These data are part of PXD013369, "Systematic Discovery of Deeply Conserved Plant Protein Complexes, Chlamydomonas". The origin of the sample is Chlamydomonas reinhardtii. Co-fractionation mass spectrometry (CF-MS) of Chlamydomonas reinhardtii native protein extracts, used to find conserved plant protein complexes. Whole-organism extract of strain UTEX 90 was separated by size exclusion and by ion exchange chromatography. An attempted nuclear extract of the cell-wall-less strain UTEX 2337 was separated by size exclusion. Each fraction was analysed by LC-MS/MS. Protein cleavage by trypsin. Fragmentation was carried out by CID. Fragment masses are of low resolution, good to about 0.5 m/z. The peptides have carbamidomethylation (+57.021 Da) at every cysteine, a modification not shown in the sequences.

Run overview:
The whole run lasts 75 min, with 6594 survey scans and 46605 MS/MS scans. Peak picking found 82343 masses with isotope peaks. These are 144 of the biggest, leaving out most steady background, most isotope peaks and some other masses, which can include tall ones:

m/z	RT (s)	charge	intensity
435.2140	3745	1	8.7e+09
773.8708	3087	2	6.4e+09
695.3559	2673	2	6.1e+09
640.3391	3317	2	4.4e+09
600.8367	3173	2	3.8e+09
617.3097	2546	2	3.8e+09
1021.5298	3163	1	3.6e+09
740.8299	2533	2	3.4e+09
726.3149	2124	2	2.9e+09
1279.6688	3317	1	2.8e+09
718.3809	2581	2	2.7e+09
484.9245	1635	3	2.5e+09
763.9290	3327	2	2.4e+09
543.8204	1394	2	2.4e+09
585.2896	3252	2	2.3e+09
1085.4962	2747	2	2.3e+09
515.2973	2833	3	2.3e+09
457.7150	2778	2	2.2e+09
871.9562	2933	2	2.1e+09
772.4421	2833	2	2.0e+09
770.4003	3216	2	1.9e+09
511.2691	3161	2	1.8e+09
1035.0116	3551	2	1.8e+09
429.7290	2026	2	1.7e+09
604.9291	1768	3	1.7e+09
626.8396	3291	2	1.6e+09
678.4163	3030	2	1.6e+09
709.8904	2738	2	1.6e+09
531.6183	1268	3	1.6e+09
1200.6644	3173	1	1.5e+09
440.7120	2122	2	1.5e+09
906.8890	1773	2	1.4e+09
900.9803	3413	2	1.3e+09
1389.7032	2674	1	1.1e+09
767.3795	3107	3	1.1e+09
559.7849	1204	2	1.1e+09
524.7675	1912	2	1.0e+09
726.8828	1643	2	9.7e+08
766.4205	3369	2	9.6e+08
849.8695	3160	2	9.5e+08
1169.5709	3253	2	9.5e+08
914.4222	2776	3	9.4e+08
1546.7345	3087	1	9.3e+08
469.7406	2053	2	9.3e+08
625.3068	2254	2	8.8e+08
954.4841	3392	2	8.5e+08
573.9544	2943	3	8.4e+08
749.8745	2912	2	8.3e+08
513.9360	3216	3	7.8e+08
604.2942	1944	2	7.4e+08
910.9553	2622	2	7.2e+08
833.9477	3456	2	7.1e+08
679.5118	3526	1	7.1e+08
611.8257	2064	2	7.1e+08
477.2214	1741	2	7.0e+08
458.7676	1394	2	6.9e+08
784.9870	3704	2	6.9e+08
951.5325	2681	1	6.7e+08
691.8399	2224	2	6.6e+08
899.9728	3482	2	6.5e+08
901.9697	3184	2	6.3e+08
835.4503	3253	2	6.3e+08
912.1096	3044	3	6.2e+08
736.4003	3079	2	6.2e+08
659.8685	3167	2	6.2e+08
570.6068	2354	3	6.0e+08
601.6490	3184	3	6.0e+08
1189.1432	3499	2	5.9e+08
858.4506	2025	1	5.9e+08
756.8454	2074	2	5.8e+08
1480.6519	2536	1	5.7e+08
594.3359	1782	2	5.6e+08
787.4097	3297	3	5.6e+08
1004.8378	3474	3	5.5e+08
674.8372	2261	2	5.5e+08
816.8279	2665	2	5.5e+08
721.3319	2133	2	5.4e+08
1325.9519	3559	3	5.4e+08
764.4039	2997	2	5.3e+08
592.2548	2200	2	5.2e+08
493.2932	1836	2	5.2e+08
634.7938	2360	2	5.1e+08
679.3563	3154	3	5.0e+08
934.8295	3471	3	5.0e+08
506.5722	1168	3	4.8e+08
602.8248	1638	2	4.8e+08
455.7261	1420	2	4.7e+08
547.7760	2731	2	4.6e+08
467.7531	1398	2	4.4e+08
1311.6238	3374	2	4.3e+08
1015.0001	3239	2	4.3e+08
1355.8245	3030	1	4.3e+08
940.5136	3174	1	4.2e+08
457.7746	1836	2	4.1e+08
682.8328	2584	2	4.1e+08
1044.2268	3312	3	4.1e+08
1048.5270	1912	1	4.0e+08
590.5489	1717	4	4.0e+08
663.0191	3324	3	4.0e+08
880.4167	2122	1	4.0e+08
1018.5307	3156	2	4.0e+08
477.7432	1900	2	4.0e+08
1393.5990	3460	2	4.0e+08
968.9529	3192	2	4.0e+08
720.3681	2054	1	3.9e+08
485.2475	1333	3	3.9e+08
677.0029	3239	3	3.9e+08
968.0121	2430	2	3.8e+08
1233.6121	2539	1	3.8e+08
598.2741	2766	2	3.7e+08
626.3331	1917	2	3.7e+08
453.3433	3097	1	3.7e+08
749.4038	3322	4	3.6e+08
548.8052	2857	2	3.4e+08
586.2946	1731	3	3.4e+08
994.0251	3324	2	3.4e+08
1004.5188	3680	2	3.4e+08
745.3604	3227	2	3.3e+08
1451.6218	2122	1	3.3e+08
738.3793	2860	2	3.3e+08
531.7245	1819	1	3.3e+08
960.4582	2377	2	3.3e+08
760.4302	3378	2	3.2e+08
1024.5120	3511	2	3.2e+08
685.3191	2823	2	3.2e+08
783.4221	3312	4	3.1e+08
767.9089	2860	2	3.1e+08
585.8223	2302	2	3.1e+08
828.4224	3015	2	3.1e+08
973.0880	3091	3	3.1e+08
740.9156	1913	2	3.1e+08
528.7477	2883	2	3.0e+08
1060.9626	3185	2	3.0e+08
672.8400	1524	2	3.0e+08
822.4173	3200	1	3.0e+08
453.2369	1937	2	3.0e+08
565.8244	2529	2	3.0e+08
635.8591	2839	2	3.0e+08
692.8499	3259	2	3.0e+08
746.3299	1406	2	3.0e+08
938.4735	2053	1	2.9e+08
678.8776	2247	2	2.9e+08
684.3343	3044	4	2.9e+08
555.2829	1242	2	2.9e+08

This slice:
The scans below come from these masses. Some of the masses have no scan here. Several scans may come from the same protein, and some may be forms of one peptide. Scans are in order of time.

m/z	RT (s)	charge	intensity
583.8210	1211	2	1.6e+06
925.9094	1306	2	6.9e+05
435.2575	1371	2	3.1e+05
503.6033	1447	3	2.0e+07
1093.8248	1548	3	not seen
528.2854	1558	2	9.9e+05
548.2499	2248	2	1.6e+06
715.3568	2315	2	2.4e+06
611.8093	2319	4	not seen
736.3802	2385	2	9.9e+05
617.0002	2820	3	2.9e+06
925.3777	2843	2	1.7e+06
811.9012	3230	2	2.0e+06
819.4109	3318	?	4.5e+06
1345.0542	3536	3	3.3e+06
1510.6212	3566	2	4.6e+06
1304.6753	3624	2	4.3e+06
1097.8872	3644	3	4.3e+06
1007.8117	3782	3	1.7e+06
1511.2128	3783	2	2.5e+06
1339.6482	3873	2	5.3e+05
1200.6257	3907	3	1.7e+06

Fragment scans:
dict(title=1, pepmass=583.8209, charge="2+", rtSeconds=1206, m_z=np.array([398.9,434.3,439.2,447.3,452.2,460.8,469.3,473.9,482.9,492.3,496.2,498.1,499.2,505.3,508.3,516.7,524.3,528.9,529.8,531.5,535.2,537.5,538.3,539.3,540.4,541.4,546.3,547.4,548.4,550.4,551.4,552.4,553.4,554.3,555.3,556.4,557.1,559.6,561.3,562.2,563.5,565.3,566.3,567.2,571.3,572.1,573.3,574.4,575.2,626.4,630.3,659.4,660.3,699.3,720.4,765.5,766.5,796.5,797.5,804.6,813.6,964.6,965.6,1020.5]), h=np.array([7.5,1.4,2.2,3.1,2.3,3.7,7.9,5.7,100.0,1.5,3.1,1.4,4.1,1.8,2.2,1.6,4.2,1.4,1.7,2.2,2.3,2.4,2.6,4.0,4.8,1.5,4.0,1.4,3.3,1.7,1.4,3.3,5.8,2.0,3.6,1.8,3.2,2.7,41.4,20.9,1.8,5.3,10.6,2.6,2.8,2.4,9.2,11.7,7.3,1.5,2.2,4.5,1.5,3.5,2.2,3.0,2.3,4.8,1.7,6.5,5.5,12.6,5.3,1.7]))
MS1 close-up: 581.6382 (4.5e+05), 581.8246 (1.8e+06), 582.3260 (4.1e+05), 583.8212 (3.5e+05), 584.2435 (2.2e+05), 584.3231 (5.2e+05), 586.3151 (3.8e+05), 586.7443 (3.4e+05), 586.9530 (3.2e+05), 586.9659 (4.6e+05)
Ions assigned: y4 = 447.3, y5 = 546.3, y6 = 659.4, y7 = 796.5, y9 = 964.6, y9++ = 482.9, b5 = 508.3, b7 = 720.4, p-H2O++ = 574.4, y5 iso1 = 547.4, y6 iso1 = 660.3, y7 iso1 = 797.5, y9 iso1 = 965.6
What it could be: {"AMPAHLVSNVK": "very high, 99%"}

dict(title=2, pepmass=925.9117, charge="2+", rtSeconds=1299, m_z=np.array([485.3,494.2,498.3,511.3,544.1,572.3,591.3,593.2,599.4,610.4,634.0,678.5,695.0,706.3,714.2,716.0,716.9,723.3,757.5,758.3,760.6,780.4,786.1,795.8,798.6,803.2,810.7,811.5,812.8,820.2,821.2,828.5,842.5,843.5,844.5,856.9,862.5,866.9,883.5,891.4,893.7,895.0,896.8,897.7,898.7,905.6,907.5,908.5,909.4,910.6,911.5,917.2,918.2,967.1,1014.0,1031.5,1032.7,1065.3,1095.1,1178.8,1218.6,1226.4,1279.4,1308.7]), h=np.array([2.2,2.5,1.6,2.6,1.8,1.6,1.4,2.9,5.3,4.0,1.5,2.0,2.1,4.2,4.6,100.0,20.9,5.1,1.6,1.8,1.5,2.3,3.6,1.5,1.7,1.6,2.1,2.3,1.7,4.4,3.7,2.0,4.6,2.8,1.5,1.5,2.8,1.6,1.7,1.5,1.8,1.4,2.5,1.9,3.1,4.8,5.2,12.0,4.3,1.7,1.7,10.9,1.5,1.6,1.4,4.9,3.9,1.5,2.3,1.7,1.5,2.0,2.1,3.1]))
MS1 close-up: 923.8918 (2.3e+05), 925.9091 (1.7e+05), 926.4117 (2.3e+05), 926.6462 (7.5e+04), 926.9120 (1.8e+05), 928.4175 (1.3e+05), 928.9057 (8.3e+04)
Ions assigned: no ion series assigned
What it could be: no reliable match

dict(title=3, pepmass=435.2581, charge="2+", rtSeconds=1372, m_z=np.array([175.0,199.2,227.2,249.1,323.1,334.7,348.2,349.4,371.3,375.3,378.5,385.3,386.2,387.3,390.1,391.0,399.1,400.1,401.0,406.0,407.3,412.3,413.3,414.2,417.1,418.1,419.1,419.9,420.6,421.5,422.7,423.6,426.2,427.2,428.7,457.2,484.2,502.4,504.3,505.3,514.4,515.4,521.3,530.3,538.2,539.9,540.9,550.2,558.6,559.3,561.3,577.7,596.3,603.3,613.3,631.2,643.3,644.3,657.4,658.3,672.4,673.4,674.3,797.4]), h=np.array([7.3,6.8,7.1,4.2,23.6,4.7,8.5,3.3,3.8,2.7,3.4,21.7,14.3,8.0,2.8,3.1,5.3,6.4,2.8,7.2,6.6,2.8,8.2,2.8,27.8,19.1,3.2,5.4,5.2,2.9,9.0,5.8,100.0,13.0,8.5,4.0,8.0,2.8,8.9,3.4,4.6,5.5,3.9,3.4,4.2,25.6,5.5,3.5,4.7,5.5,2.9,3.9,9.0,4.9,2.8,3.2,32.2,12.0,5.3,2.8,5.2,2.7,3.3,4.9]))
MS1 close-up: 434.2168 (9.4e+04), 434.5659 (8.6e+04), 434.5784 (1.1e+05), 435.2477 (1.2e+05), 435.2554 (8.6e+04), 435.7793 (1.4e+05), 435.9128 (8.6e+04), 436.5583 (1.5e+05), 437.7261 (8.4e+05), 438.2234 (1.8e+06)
Ions assigned: y1 = 175.0, y3 = 385.3, y5 = 643.3, b2 = 227.2, a2 = 199.2, p-H2O++ = 426.2, y5 iso1 = 644.3
What it could be: {"LLEEIPR": "low, 45%", "ILEELPR": "low, 45%"}

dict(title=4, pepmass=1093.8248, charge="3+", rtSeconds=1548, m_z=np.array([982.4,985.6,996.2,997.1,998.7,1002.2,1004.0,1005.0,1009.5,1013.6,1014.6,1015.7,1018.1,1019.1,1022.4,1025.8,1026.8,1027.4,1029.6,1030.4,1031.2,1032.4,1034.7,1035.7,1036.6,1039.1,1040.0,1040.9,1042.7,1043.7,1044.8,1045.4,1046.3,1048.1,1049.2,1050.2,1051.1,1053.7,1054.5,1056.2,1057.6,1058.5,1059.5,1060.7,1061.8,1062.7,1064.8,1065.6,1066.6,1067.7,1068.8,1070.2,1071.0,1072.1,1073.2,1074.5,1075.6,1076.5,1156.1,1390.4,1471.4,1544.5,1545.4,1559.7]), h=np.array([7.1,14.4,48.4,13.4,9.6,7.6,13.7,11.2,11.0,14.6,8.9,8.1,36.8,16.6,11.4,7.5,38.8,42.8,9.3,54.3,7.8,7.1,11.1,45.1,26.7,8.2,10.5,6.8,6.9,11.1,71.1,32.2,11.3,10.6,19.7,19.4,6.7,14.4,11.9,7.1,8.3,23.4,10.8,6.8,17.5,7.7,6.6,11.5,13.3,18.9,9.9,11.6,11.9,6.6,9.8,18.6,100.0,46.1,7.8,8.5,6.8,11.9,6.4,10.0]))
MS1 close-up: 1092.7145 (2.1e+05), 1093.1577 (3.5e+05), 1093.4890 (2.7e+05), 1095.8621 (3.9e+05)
Ions assigned: no ion series assigned
What it could be: no peptide assigned

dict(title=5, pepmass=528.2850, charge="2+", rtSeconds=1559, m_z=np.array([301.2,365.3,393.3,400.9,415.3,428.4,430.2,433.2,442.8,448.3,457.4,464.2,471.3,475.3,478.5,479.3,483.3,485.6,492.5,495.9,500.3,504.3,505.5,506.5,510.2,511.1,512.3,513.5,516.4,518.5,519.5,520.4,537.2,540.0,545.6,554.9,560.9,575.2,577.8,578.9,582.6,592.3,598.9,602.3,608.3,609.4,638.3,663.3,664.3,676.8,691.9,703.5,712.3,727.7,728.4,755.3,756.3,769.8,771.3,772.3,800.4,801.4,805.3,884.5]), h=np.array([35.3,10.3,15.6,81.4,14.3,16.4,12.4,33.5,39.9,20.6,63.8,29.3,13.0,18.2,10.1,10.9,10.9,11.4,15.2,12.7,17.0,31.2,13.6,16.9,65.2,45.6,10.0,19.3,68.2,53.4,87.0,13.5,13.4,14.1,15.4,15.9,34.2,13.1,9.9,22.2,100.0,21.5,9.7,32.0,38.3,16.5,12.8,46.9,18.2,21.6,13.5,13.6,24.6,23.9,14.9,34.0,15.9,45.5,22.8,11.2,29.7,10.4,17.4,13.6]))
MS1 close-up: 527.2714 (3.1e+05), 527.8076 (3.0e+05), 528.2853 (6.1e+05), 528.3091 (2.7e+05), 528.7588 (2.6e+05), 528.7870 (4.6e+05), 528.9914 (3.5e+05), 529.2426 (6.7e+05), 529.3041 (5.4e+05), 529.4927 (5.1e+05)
Ions assigned: y3 = 301.2, y6 = 663.3, y7 = 800.4, y7++ = 400.9, y8++ = 457.4, b4 = 393.3, b7 = 755.3, a4 = 365.3, y4 or b5 = 464.2, b6-NH3 or y5-NH3 = 575.2, y5 or b6 = 592.3, p-H2O++ = 519.5, y6 iso1 = 664.3, b7 iso1 = 756.3, y7 iso1 = 801.4
What it could be: {"AAIHAQYPGK": "very high, 99%"}

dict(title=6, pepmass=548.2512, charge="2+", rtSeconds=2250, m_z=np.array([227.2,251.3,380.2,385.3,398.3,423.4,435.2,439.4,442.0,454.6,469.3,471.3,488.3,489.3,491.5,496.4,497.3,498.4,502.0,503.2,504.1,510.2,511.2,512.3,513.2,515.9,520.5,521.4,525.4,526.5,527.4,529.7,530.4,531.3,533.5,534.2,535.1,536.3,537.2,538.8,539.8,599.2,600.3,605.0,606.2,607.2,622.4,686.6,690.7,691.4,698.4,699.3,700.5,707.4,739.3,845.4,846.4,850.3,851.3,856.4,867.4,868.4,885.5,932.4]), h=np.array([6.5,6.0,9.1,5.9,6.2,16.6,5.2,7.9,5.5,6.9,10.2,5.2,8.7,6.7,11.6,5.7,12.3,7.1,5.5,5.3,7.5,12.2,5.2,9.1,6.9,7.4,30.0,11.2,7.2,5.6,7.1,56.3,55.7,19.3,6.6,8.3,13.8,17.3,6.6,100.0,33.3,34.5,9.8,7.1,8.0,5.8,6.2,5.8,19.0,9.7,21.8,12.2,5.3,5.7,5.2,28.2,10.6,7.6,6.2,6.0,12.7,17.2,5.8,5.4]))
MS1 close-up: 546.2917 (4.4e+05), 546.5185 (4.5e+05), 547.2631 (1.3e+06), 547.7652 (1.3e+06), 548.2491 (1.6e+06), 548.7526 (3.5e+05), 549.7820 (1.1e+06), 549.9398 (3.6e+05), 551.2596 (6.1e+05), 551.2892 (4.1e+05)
Ions assigned: y3 = 439.4, y4 = 599.2, y5 = 698.4, y6 = 845.4, y6++ = 423.4, y7 = 932.4, b2 = 251.3, b3 = 398.3, b4 = 497.3, b3-H2O = 380.2, a4 = 469.3, p-H2O++ = 538.8, y4 iso1 = 600.3, y5 iso1 = 699.3, y6 iso1 = 846.4
What it could be: {"YSFVCYTR": "very high, 99%"}

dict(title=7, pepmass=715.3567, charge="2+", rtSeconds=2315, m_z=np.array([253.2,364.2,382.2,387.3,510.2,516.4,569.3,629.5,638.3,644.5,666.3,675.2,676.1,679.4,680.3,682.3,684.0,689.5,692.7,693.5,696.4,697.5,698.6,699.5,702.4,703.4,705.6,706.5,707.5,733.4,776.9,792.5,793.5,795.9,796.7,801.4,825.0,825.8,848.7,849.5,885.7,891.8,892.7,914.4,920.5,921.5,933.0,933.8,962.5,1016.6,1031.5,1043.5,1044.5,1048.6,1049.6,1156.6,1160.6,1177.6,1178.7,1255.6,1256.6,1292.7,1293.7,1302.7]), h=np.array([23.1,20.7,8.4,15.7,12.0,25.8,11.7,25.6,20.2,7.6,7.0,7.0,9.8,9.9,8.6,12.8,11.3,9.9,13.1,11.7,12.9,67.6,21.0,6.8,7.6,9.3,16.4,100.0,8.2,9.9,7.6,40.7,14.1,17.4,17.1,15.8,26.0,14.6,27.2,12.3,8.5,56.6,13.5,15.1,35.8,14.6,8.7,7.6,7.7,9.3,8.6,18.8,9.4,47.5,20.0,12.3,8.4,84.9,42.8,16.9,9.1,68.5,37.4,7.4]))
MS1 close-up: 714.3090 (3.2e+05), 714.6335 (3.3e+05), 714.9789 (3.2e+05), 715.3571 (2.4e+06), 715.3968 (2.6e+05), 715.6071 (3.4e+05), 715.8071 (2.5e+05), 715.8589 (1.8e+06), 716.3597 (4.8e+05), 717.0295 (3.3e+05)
Ions assigned: y3 = 387.3, y4 = 516.4, y5 = 629.5, y6 = 792.5, y7 = 920.5, y8 = 1048.6, y9 = 1177.6, y10 = 1292.7, b2 = 253.2, b3 = 382.2, b4 = 510.2, b5 = 638.3, b6 = 801.4, b7 = 914.4, b8 = 1043.5, b9 = 1156.6, b10 = 1255.6, y8-NH3 = 1031.5, y9-NH3 = 1160.6, b3-H2O = 364.2, p-H2O++ = 706.5, y6 iso1 = 793.5, y7 iso1 = 921.5, b8 iso1 = 1044.5, y8 iso1 = 1049.6, y9 iso1 = 1178.7, b10 iso1 = 1256.6, y10 iso1 = 1293.7
What it could be: {"HDEQQYLELVR": "very high, 99%"}

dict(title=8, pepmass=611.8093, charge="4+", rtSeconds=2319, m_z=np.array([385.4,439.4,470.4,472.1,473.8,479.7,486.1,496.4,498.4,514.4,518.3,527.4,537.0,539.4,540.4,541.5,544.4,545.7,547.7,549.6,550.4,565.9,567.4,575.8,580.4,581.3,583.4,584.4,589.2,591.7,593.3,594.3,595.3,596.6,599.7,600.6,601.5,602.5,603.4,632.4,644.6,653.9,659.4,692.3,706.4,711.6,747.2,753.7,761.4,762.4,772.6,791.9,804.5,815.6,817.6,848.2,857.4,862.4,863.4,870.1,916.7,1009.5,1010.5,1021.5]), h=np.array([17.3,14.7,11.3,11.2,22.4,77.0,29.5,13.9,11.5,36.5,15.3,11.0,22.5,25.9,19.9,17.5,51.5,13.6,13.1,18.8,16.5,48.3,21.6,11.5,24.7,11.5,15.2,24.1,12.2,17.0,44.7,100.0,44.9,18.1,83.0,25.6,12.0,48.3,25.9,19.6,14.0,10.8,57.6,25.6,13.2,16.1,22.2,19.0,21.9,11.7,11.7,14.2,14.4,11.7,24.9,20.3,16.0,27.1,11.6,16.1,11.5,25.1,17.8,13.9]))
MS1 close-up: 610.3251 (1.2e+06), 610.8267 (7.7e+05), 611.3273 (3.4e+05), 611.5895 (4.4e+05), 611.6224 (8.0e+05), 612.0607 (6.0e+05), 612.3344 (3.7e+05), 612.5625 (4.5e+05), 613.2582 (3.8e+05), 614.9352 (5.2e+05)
Ions assigned: y3 = 385.4, y4 = 514.4, y12+++ = 479.7, y14++ = 804.5, y15++ = 870.1, b5 = 470.4, b7 = 706.4, b10 = 1009.5, b16++ = 848.2, b16+++ = 565.9, b17++ = 916.7, b10 iso1 = 1010.5
What it could be: {"AGELVHVMGDTHVYANHVEPLR": "high, 90%"}

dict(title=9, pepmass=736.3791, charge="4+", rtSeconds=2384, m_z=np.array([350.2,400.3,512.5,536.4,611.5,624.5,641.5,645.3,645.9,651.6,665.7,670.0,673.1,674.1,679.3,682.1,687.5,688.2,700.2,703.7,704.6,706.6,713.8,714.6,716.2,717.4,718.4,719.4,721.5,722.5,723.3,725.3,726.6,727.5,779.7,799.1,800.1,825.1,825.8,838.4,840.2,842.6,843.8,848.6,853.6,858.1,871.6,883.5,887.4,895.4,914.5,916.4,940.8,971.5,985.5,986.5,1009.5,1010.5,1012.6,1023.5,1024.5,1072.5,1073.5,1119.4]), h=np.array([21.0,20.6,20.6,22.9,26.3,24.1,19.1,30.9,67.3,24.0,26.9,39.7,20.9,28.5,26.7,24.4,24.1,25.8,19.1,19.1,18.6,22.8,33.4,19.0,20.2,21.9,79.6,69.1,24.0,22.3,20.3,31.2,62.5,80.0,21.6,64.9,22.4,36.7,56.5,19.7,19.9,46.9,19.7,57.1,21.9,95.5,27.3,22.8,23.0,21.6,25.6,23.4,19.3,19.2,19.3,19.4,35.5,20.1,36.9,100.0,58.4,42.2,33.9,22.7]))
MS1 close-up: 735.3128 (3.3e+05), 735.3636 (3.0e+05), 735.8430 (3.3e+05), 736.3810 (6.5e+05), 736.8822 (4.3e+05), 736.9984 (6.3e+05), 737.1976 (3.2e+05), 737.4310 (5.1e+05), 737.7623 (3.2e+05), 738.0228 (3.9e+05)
Against scan 8, this peptide measures about 498.28 Da heavier. Shared peaks include scan 8's b7, b10 and b17++. Moved by the same mass, divided by the ion's charge: scan 8's y3 to 883.5 (y7 here), y4 to 1012.6 (y8 here), y15++ to 1119.4 (y19++ here).
Ions assigned: y7 = 883.5, y8 = 1012.6, y11++ = 682.1, y12++ = 717.4, y13++ = 799.1, y14++ = 848.6, y19++ = 1119.4, y20+++ = 779.7, y21+++ = 825.1, y22+++ = 858.1, b7 = 706.6, b10 = 1009.5, b12++ = 624.5, b13++ = 674.1, b17++ = 916.4, b10 iso1 = 1010.5
What it could be: {"AGELVHVMGDTHVYANHVEPLREQLK": "very high, 98%"}

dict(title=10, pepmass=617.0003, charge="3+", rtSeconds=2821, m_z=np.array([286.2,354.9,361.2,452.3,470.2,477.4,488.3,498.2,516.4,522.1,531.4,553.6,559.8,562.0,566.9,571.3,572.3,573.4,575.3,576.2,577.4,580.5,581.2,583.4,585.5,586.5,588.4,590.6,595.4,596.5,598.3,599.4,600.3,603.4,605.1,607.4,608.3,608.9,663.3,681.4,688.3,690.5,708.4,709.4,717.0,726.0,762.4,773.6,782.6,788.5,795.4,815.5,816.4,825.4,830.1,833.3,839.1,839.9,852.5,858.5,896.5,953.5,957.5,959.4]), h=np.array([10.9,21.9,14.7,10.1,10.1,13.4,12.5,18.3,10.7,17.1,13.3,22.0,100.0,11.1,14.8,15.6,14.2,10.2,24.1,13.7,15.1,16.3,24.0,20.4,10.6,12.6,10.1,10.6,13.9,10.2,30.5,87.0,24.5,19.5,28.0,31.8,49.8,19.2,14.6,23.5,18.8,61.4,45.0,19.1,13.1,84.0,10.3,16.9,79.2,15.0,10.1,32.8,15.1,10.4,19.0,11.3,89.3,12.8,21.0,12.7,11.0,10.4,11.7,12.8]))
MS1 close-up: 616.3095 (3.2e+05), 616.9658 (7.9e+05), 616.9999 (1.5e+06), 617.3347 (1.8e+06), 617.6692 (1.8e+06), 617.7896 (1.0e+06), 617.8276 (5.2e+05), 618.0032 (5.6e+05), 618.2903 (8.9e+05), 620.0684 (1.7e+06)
Ions assigned: y2 = 361.2, y3 = 498.2, y5 = 708.4, y6 = 795.4, y7 = 852.5, y8 = 953.5, y8++ = 477.4, y10++ = 586.5, y12++ = 690.5, y13++ = 726.0, y14++ = 782.6, y15++ = 839.1, y15+++ = 559.8, b3 = 286.2, b5 = 470.2, b6 = 607.4, b8 = 825.4, b9 = 896.5, b12++ = 571.3, b5-H2O = 452.3, y5 iso1 = 709.4
What it could be: {"TALLAHAFATGSPLHWR": "very high, 99%"}

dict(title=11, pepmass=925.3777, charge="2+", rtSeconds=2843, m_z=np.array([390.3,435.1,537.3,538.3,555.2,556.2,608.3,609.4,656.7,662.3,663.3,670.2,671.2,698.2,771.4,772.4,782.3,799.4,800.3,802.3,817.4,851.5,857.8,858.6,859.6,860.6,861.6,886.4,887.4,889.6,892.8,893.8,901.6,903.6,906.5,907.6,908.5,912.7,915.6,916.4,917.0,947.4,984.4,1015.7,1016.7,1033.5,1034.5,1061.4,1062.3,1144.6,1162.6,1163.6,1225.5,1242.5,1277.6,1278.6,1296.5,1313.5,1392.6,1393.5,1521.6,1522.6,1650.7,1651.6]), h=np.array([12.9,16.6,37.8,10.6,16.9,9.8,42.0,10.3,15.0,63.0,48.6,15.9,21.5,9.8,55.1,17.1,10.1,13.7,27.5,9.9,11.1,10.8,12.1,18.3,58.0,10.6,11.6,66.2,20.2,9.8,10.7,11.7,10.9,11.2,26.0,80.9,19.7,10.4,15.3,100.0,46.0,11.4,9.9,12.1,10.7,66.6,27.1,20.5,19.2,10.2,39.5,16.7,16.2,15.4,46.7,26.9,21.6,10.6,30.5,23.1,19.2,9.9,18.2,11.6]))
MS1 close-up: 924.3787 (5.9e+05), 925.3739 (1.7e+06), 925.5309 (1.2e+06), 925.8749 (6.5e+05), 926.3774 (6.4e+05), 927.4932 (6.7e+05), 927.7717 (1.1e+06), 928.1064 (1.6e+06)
Ions assigned: y4 = 390.3, y5 = 537.3, y6 = 608.3, y7 = 771.4, y8 = 886.4, y9 = 1033.5, y10 = 1162.6, y11 = 1277.6, y12 = 1392.6, y13 = 1521.6, y14 = 1650.7, y15++ = 861.6, b7 = 817.4, b10 = 1242.5, b11 = 1313.5, b5-H2O = 555.2, b6-H2O = 670.2, b6-NH3 = 671.2, b7-H2O = 799.4, b7-NH3 = 800.3, b8-NH3 = 947.4, b9-H2O = 1061.4, b10-NH3 = 1225.5, b11-NH3 = 1296.5, p-H2O++ = 916.4, y5 iso1 = 538.3, y6 iso1 = 609.4, y7 iso1 = 772.4, y8 iso1 = 887.4, y9 iso1 = 1034.5, y10 iso1 = 1163.6, y11 iso1 = 1278.6, y12 iso1 = 1393.5, y13 iso1 = 1522.6, y14 iso1 = 1651.6
What it could be: {"QAEEDDEFDYAFEGGK": "very high, 99%"}

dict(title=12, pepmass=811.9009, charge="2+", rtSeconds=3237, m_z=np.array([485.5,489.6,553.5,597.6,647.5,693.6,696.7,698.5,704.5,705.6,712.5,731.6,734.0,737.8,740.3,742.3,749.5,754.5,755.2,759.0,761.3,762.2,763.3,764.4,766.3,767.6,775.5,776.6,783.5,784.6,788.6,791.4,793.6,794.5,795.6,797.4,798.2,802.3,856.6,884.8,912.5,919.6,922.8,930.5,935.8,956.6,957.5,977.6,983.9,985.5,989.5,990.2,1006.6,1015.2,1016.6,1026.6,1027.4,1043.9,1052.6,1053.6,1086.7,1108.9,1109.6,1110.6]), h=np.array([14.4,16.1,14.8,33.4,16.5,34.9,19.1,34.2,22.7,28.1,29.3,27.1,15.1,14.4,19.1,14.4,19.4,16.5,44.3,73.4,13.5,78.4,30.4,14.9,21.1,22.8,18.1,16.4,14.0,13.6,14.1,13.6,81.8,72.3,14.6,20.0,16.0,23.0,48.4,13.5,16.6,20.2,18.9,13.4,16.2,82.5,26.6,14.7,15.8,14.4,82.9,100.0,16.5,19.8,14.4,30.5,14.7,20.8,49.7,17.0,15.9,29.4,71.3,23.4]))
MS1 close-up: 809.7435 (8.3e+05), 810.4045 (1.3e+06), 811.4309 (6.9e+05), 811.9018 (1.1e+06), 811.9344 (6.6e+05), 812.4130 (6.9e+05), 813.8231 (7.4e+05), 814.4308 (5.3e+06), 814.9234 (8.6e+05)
Ions assigned: y5 = 693.6, y6 = 856.6, y8 = 1052.6, y9 = 1109.6, b8 = 767.6, b9 = 930.5, b6-H2O = 553.5, b8-H2O = 749.5, b9-H2O = 912.5, y8 iso1 = 1053.6, y9 iso1 = 1110.6
What it could be: {"EVGDLGPVYGFQWR": "high, 90%"}

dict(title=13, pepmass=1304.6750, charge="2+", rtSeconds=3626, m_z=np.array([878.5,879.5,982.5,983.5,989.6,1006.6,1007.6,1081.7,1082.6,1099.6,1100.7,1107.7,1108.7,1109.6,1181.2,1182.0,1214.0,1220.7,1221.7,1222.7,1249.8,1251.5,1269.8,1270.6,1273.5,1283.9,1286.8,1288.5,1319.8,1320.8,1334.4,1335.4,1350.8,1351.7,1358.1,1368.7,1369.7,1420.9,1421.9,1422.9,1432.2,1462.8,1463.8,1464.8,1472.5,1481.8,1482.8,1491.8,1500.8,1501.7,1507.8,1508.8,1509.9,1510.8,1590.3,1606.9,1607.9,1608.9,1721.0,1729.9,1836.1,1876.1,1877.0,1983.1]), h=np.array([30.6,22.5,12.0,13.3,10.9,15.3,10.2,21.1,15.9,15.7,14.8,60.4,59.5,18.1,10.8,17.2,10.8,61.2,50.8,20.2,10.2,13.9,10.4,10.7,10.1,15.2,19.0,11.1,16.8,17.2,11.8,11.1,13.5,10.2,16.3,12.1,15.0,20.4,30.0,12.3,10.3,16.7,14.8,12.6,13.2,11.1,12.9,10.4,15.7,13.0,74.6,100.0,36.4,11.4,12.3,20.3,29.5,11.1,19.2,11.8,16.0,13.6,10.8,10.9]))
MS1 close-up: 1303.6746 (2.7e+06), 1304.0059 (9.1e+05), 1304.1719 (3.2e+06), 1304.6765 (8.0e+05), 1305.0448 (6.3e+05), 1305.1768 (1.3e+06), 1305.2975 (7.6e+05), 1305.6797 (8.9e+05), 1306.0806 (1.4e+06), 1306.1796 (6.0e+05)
Ions assigned: y9 = 878.5, y10 = 1007.6, y12 = 1221.7, y13 = 1320.8, y14 = 1421.9, y15 = 1508.8, y16 = 1607.9, y17 = 1721.0, y18 = 1836.1, y19 = 1983.1, y23++ = 1181.2, b10 = 1099.6, b16 = 1729.9, y10-H2O = 989.6, y15-NH3 = 1491.8, b9-H2O = 982.5, b10-H2O = 1081.7, b13-H2O = 1368.7, b14-H2O = 1481.8, b10-H2O iso1 = 1082.6, y12 iso1 = 1222.7, y14 iso1 = 1422.9, y15 iso1 = 1509.9, y16 iso1 = 1608.9
What it could be: {"FVGTGYFDLVSTVITQ(+0.98)GTSSTNALK isolated at M+1": "moderate, 70%", "FVGTGYFDLVSTVITQGTSSTN(+0.98)ALK isolated at M+1": "very low, 15%", "FVGTGYFDLVSTVITQGTSSTNALK isolated at M+2": "very low, 5%"}

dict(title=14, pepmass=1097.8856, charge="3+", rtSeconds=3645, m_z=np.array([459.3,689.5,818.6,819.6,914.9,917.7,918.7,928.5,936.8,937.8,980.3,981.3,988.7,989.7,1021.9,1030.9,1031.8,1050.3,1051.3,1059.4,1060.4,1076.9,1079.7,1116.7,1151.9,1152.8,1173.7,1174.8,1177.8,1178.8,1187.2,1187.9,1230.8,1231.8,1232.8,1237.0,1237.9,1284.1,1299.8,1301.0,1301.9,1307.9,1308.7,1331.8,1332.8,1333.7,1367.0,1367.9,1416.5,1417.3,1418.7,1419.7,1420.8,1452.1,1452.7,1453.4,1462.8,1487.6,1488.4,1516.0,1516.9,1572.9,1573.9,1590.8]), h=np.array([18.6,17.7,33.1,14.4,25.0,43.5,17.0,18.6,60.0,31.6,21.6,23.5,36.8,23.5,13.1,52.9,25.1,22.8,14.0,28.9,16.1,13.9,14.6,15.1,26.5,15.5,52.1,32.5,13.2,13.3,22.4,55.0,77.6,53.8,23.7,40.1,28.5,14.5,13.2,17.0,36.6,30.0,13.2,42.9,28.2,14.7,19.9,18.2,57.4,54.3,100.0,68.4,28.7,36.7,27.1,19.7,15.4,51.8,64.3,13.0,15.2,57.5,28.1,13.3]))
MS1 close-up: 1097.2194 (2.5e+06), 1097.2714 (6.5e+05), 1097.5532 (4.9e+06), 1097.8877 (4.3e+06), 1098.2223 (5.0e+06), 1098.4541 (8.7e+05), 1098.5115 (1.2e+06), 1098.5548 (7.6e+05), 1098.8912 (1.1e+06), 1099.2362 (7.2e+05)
Ions assigned: y5 = 459.3, y7 = 689.5, y8 = 818.6, y9 = 917.7, y10 = 988.7, y11 = 1116.7, y12 = 1173.7, y13 = 1230.8, y14 = 1331.8, y15 = 1462.8, y17 = 1590.8, y20++ = 936.8, b16++ = 914.9, b18++ = 1030.9, b22++ = 1187.9, b23++ = 1237.0, b24++ = 1301.9, b26++ = 1416.5, b27++ = 1452.1, b28++ = 1487.6, y26-H2O++ = 1299.8, b22-H2O++ = 1178.8, y8 iso1 = 819.6, y9 iso1 = 918.7, y10 iso1 = 989.7, y12 iso1 = 1174.8, y13 iso1 = 1231.8, y14 iso1 = 1332.8
What it could be: {"FWN(+0.98)LLHTEDYVPALGAMTGGQAVEMVAAGLK isolated at M+1": "moderate, 80%", "FWNLLHTEDYVPALGAMTGGQAVEMVAAGLK isolated at M+2": "very low, 10%"}

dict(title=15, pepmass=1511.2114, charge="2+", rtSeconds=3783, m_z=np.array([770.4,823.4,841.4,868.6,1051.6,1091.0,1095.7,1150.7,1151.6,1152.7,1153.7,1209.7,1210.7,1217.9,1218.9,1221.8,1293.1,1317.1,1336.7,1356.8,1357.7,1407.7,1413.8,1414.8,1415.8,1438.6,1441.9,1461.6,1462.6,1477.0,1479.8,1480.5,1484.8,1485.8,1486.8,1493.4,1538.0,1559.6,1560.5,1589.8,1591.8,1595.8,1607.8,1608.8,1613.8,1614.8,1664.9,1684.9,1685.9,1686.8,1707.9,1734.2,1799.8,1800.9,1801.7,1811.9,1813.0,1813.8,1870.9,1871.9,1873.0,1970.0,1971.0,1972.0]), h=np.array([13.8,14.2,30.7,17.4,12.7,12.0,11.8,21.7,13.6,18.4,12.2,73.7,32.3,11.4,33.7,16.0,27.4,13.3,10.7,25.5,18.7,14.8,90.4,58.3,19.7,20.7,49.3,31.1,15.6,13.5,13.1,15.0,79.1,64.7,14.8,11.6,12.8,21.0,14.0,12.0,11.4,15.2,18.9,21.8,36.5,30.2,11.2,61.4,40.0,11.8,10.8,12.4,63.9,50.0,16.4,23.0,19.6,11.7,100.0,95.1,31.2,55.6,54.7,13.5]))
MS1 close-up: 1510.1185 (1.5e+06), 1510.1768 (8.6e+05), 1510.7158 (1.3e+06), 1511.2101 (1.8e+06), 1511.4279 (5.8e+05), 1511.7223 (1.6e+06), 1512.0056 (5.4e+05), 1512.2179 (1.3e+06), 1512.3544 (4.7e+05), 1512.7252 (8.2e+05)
Ions assigned: y7 = 868.6, y9 = 1095.7, y10 = 1152.7, y11 = 1209.7, y12 = 1356.8, y13 = 1413.8, y14 = 1484.8, y15 = 1613.8, y16 = 1684.9, y17 = 1799.8, y18 = 1870.9, y19 = 1970.0, b6 = 770.4, b7 = 841.4, b9 = 1051.6, b10 = 1150.7, b11 = 1221.8, b12 = 1336.7, b13 = 1407.7, b15 = 1607.8, b16 = 1664.9, b17 = 1811.9, y15-H2O = 1595.8, b7-H2O = 823.4, b15-H2O = 1589.8, b10 iso1 = 1151.6, y10 iso1 = 1153.7, y11 iso1 = 1210.7, y12 iso1 = 1357.7, y13 iso1 = 1414.8, y14 iso1 = 1485.8, b15 iso1 = 1608.8, y15 iso1 = 1614.8, y16 iso1 = 1685.9, y17 iso1 = 1800.9, b17 iso1 = 1813.0, y18 iso1 = 1871.9, y19 iso1 = 1971.0
What it could be: {"GDTYWFAPIVADAEAGFGGNLNAYELMK isolated at M+1": "very high, 99%"}

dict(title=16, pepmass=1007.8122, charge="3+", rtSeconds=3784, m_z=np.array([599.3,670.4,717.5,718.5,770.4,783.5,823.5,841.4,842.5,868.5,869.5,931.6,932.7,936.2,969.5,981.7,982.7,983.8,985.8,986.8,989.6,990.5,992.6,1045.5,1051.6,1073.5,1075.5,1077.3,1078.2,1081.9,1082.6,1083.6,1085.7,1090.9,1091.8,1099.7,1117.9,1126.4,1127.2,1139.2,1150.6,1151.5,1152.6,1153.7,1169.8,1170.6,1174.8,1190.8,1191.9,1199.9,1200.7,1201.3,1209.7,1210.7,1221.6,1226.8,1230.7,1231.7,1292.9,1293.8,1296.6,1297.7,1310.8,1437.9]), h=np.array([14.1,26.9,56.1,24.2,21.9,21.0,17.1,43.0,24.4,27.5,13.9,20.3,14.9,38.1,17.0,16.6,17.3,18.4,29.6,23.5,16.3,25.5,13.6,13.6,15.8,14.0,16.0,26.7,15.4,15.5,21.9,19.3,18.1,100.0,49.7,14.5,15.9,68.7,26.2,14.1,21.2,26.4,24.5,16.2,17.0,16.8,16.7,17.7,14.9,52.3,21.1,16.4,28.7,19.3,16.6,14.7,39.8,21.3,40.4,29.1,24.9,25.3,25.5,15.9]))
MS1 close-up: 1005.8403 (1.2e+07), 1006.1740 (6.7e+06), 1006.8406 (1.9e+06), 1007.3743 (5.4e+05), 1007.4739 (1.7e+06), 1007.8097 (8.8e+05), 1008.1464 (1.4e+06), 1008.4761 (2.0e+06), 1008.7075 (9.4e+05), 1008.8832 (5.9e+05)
Ions assigned: y7 = 868.5, y8 = 981.7, y11 = 1209.7, y18++ = 936.2, y19++ = 985.8, y21++ = 1090.9, y22++ = 1126.4, y23++ = 1199.9, y24++ = 1292.9, b6 = 770.4, b7 = 841.4, b9 = 1051.6, b10 = 1150.6, b11 = 1221.6, b21++ = 1077.3, b23++ = 1169.8, b27++ = 1437.9, b7 iso1 = 842.5, y7 iso1 = 869.5, y11 iso1 = 1210.7
What it could be: {"GDTYWFAPIVADAEAGFGGNLNAYELMK isolated at M+1": "high, 85%"}

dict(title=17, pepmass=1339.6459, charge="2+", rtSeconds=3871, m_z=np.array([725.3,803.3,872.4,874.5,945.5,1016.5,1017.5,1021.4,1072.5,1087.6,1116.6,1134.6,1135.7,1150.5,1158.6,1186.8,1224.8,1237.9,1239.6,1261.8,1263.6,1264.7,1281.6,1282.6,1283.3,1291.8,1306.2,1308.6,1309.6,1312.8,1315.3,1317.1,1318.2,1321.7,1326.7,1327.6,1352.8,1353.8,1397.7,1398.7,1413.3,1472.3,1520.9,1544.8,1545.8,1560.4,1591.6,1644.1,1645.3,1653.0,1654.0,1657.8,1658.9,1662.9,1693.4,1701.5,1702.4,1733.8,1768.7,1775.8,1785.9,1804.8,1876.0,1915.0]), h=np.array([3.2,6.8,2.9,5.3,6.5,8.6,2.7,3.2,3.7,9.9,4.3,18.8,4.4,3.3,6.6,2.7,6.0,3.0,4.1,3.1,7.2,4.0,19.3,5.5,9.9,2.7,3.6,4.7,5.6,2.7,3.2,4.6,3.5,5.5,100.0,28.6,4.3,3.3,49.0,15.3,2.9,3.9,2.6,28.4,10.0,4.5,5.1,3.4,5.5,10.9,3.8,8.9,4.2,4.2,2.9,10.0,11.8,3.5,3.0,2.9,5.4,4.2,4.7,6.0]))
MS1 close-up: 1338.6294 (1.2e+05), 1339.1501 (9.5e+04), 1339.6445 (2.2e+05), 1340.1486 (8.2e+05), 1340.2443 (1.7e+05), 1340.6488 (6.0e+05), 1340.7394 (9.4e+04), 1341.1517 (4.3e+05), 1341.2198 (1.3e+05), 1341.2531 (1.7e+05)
Ions assigned: y10 = 803.3, y11 = 874.5, y12 = 945.5, y13 = 1016.5, y14 = 1087.6, y15 = 1158.6, y17 = 1326.7, y18 = 1397.7, y19 = 1544.8, y20 = 1657.8, y21 = 1785.9, b8 = 1021.4, b9 = 1134.6, b10 = 1281.6, b11 = 1352.8, b15 = 1662.9, b16 = 1733.8, b17 = 1804.8, b18 = 1876.0, y17-H2O = 1308.6, y17-NH3 = 1309.6, b9-H2O = 1116.6, b10-H2O = 1263.6, y13 iso1 = 1017.5, b9 iso1 = 1135.7, b10 iso1 = 1282.6, y17 iso1 = 1327.6, b11 iso1 = 1353.8, y18 iso1 = 1398.7, y19 iso1 = 1545.8, y20 iso1 = 1658.9
What it could be: {"DYISWVEQLFAPAAAAAAGADNGGGAGK": "high, 90%"}

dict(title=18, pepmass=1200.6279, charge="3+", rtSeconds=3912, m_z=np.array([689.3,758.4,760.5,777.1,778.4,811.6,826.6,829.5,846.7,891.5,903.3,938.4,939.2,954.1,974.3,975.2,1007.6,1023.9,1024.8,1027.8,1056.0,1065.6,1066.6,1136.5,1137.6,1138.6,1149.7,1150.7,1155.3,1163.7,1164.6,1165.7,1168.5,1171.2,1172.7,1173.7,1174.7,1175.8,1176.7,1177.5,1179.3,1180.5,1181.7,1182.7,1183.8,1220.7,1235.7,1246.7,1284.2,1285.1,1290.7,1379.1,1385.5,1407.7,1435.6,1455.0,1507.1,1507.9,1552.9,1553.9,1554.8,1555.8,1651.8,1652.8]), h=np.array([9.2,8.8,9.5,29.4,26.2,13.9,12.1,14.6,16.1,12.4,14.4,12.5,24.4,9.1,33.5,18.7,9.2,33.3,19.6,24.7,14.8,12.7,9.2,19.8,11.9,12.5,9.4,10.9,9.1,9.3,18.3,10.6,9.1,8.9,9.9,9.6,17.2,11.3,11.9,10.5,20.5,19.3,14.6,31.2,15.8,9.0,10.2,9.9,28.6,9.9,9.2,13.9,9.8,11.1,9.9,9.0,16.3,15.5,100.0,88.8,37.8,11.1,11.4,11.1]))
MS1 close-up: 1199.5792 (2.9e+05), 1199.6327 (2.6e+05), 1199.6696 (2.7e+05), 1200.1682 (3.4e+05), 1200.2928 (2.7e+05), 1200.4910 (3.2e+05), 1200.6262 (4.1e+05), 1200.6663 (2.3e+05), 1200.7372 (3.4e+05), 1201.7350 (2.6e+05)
Ions assigned: y8 = 758.4, y9 = 829.5, y17 = 1552.9, y17++ = 777.1, y18 = 1651.8, y18++ = 826.6, y21++ = 954.1, b9 = 1065.6, b10 = 1136.5, b11 = 1235.7, b18++ = 938.4, b19++ = 974.3, b20++ = 1023.9, b28++ = 1385.5, b9 iso1 = 1066.6, b10 iso1 = 1137.6, y17 iso1 = 1553.9, y18 iso1 = 1652.8
What it could be: {"EFVQYVADLAVQADAALAAVPADQAAAVAAAAEAAVR isolated at M+2": "high, 85%"}

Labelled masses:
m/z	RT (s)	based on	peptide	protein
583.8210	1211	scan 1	AMPAHLVSNVK	ELMO domain-containing protein (A0A2K3CQD2)
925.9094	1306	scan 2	unlabelled	-
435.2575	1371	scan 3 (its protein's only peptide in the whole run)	LLEEIPR (I or L uncertain)	PUM-HD domain-containing protein (A0A2K3D6L9) (rests on one peptide)
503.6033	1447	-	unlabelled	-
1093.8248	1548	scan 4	unlabelled	-
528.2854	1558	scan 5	AAIHAQYPGK	isocitrate lyase (A8J244)
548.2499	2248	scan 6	YSFVCYTR	Bifunctional dihydrofolate reductase-thymidylate synthase (A0A2K3CPY4)
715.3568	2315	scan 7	HDEQQYLELVR	Bifunctional dihydrofolate reductase-thymidylate synthase (A0A2K3CPY4)
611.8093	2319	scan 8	AGELVHVMGDTHVYANHVEPLR	Bifunctional dihydrofolate reductase-thymidylate synthase (A0A2K3CPY4)
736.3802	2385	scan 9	AGELVHVMGDTHVYANHVEPLREQLK	Bifunctional dihydrofolate reductase-thymidylate synthase (A0A2K3CPY4)
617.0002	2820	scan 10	TALLAHAFATGSPLHWR	Uncharacterized protein (A0A2K3DII2)
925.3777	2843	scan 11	QAEEDDEFDYAFEGGK	ELMO domain-containing protein (A0A2K3CQD2)
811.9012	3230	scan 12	EVGDLGPVYGFQWR	Bifunctional dihydrofolate reductase-thymidylate synthase (A0A2K3CPY4)
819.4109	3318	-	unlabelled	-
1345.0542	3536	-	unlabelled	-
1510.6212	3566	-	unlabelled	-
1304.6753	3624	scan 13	FVGTGYFDLVSTVITQ(+0.98)GTSSTNALK isolated at M+1 (uncertain)	isocitrate lyase (A8J244)
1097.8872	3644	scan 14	FWN(+0.98)LLHTEDYVPALGAMTGGQAVEMVAAGLK isolated at M+1 (uncertain)	isocitrate lyase (A8J244)
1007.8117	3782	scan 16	GDTYWFAPIVADAEAGFGGNLNAYELMK isolated at M+1	isocitrate lyase (A8J244)
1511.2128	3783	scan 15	GDTYWFAPIVADAEAGFGGNLNAYELMK isolated at M+1	isocitrate lyase (A8J244)
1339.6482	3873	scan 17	DYISWVEQLFAPAAAAAAGADNGGGAGK	Thiaminase-2/PQQC domain-containing protein (A0A2K3DFF7)
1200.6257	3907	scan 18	EFVQYVADLAVQADAALAAVPADQAAAVAAAAEAAVR isolated at M+2	Thiaminase-2/PQQC domain-containing protein (A0A2K3DFF7)

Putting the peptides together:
- Scans 1 and 11: 2 peptides of ELMO domain-containing protein (CHLRE_17g722100v5, A0A2K3CQD2). These scans cover residues 133-148 and 162-172 of its 860 residues.
- Scans 5, 13, 14, 15 and 16: 4 peptides of isocitrate lyase (CHLRE_06g282800v5, A8J244). These scans cover residues 44-74, 129-156, 286-295 and 383-407 of its 417 residues.
- Scans 6, 7, 8, 9 and 12: 5 peptides of Bifunctional dihydrofolate reductase-thymidylate synthase (CHLRE_17g715900v5, A0A2K3CPY4). These scans cover residues 216-223, 240-250, 339-352 and 457-482 of its 525 residues.
- Scans 17 and 18: 2 peptides of Thiaminase-2/PQQC domain-containing protein (CHLRE_09g407600v5, A0A2K3DFF7). These scans cover residues 109-136 and 180-216 of its 235 residues.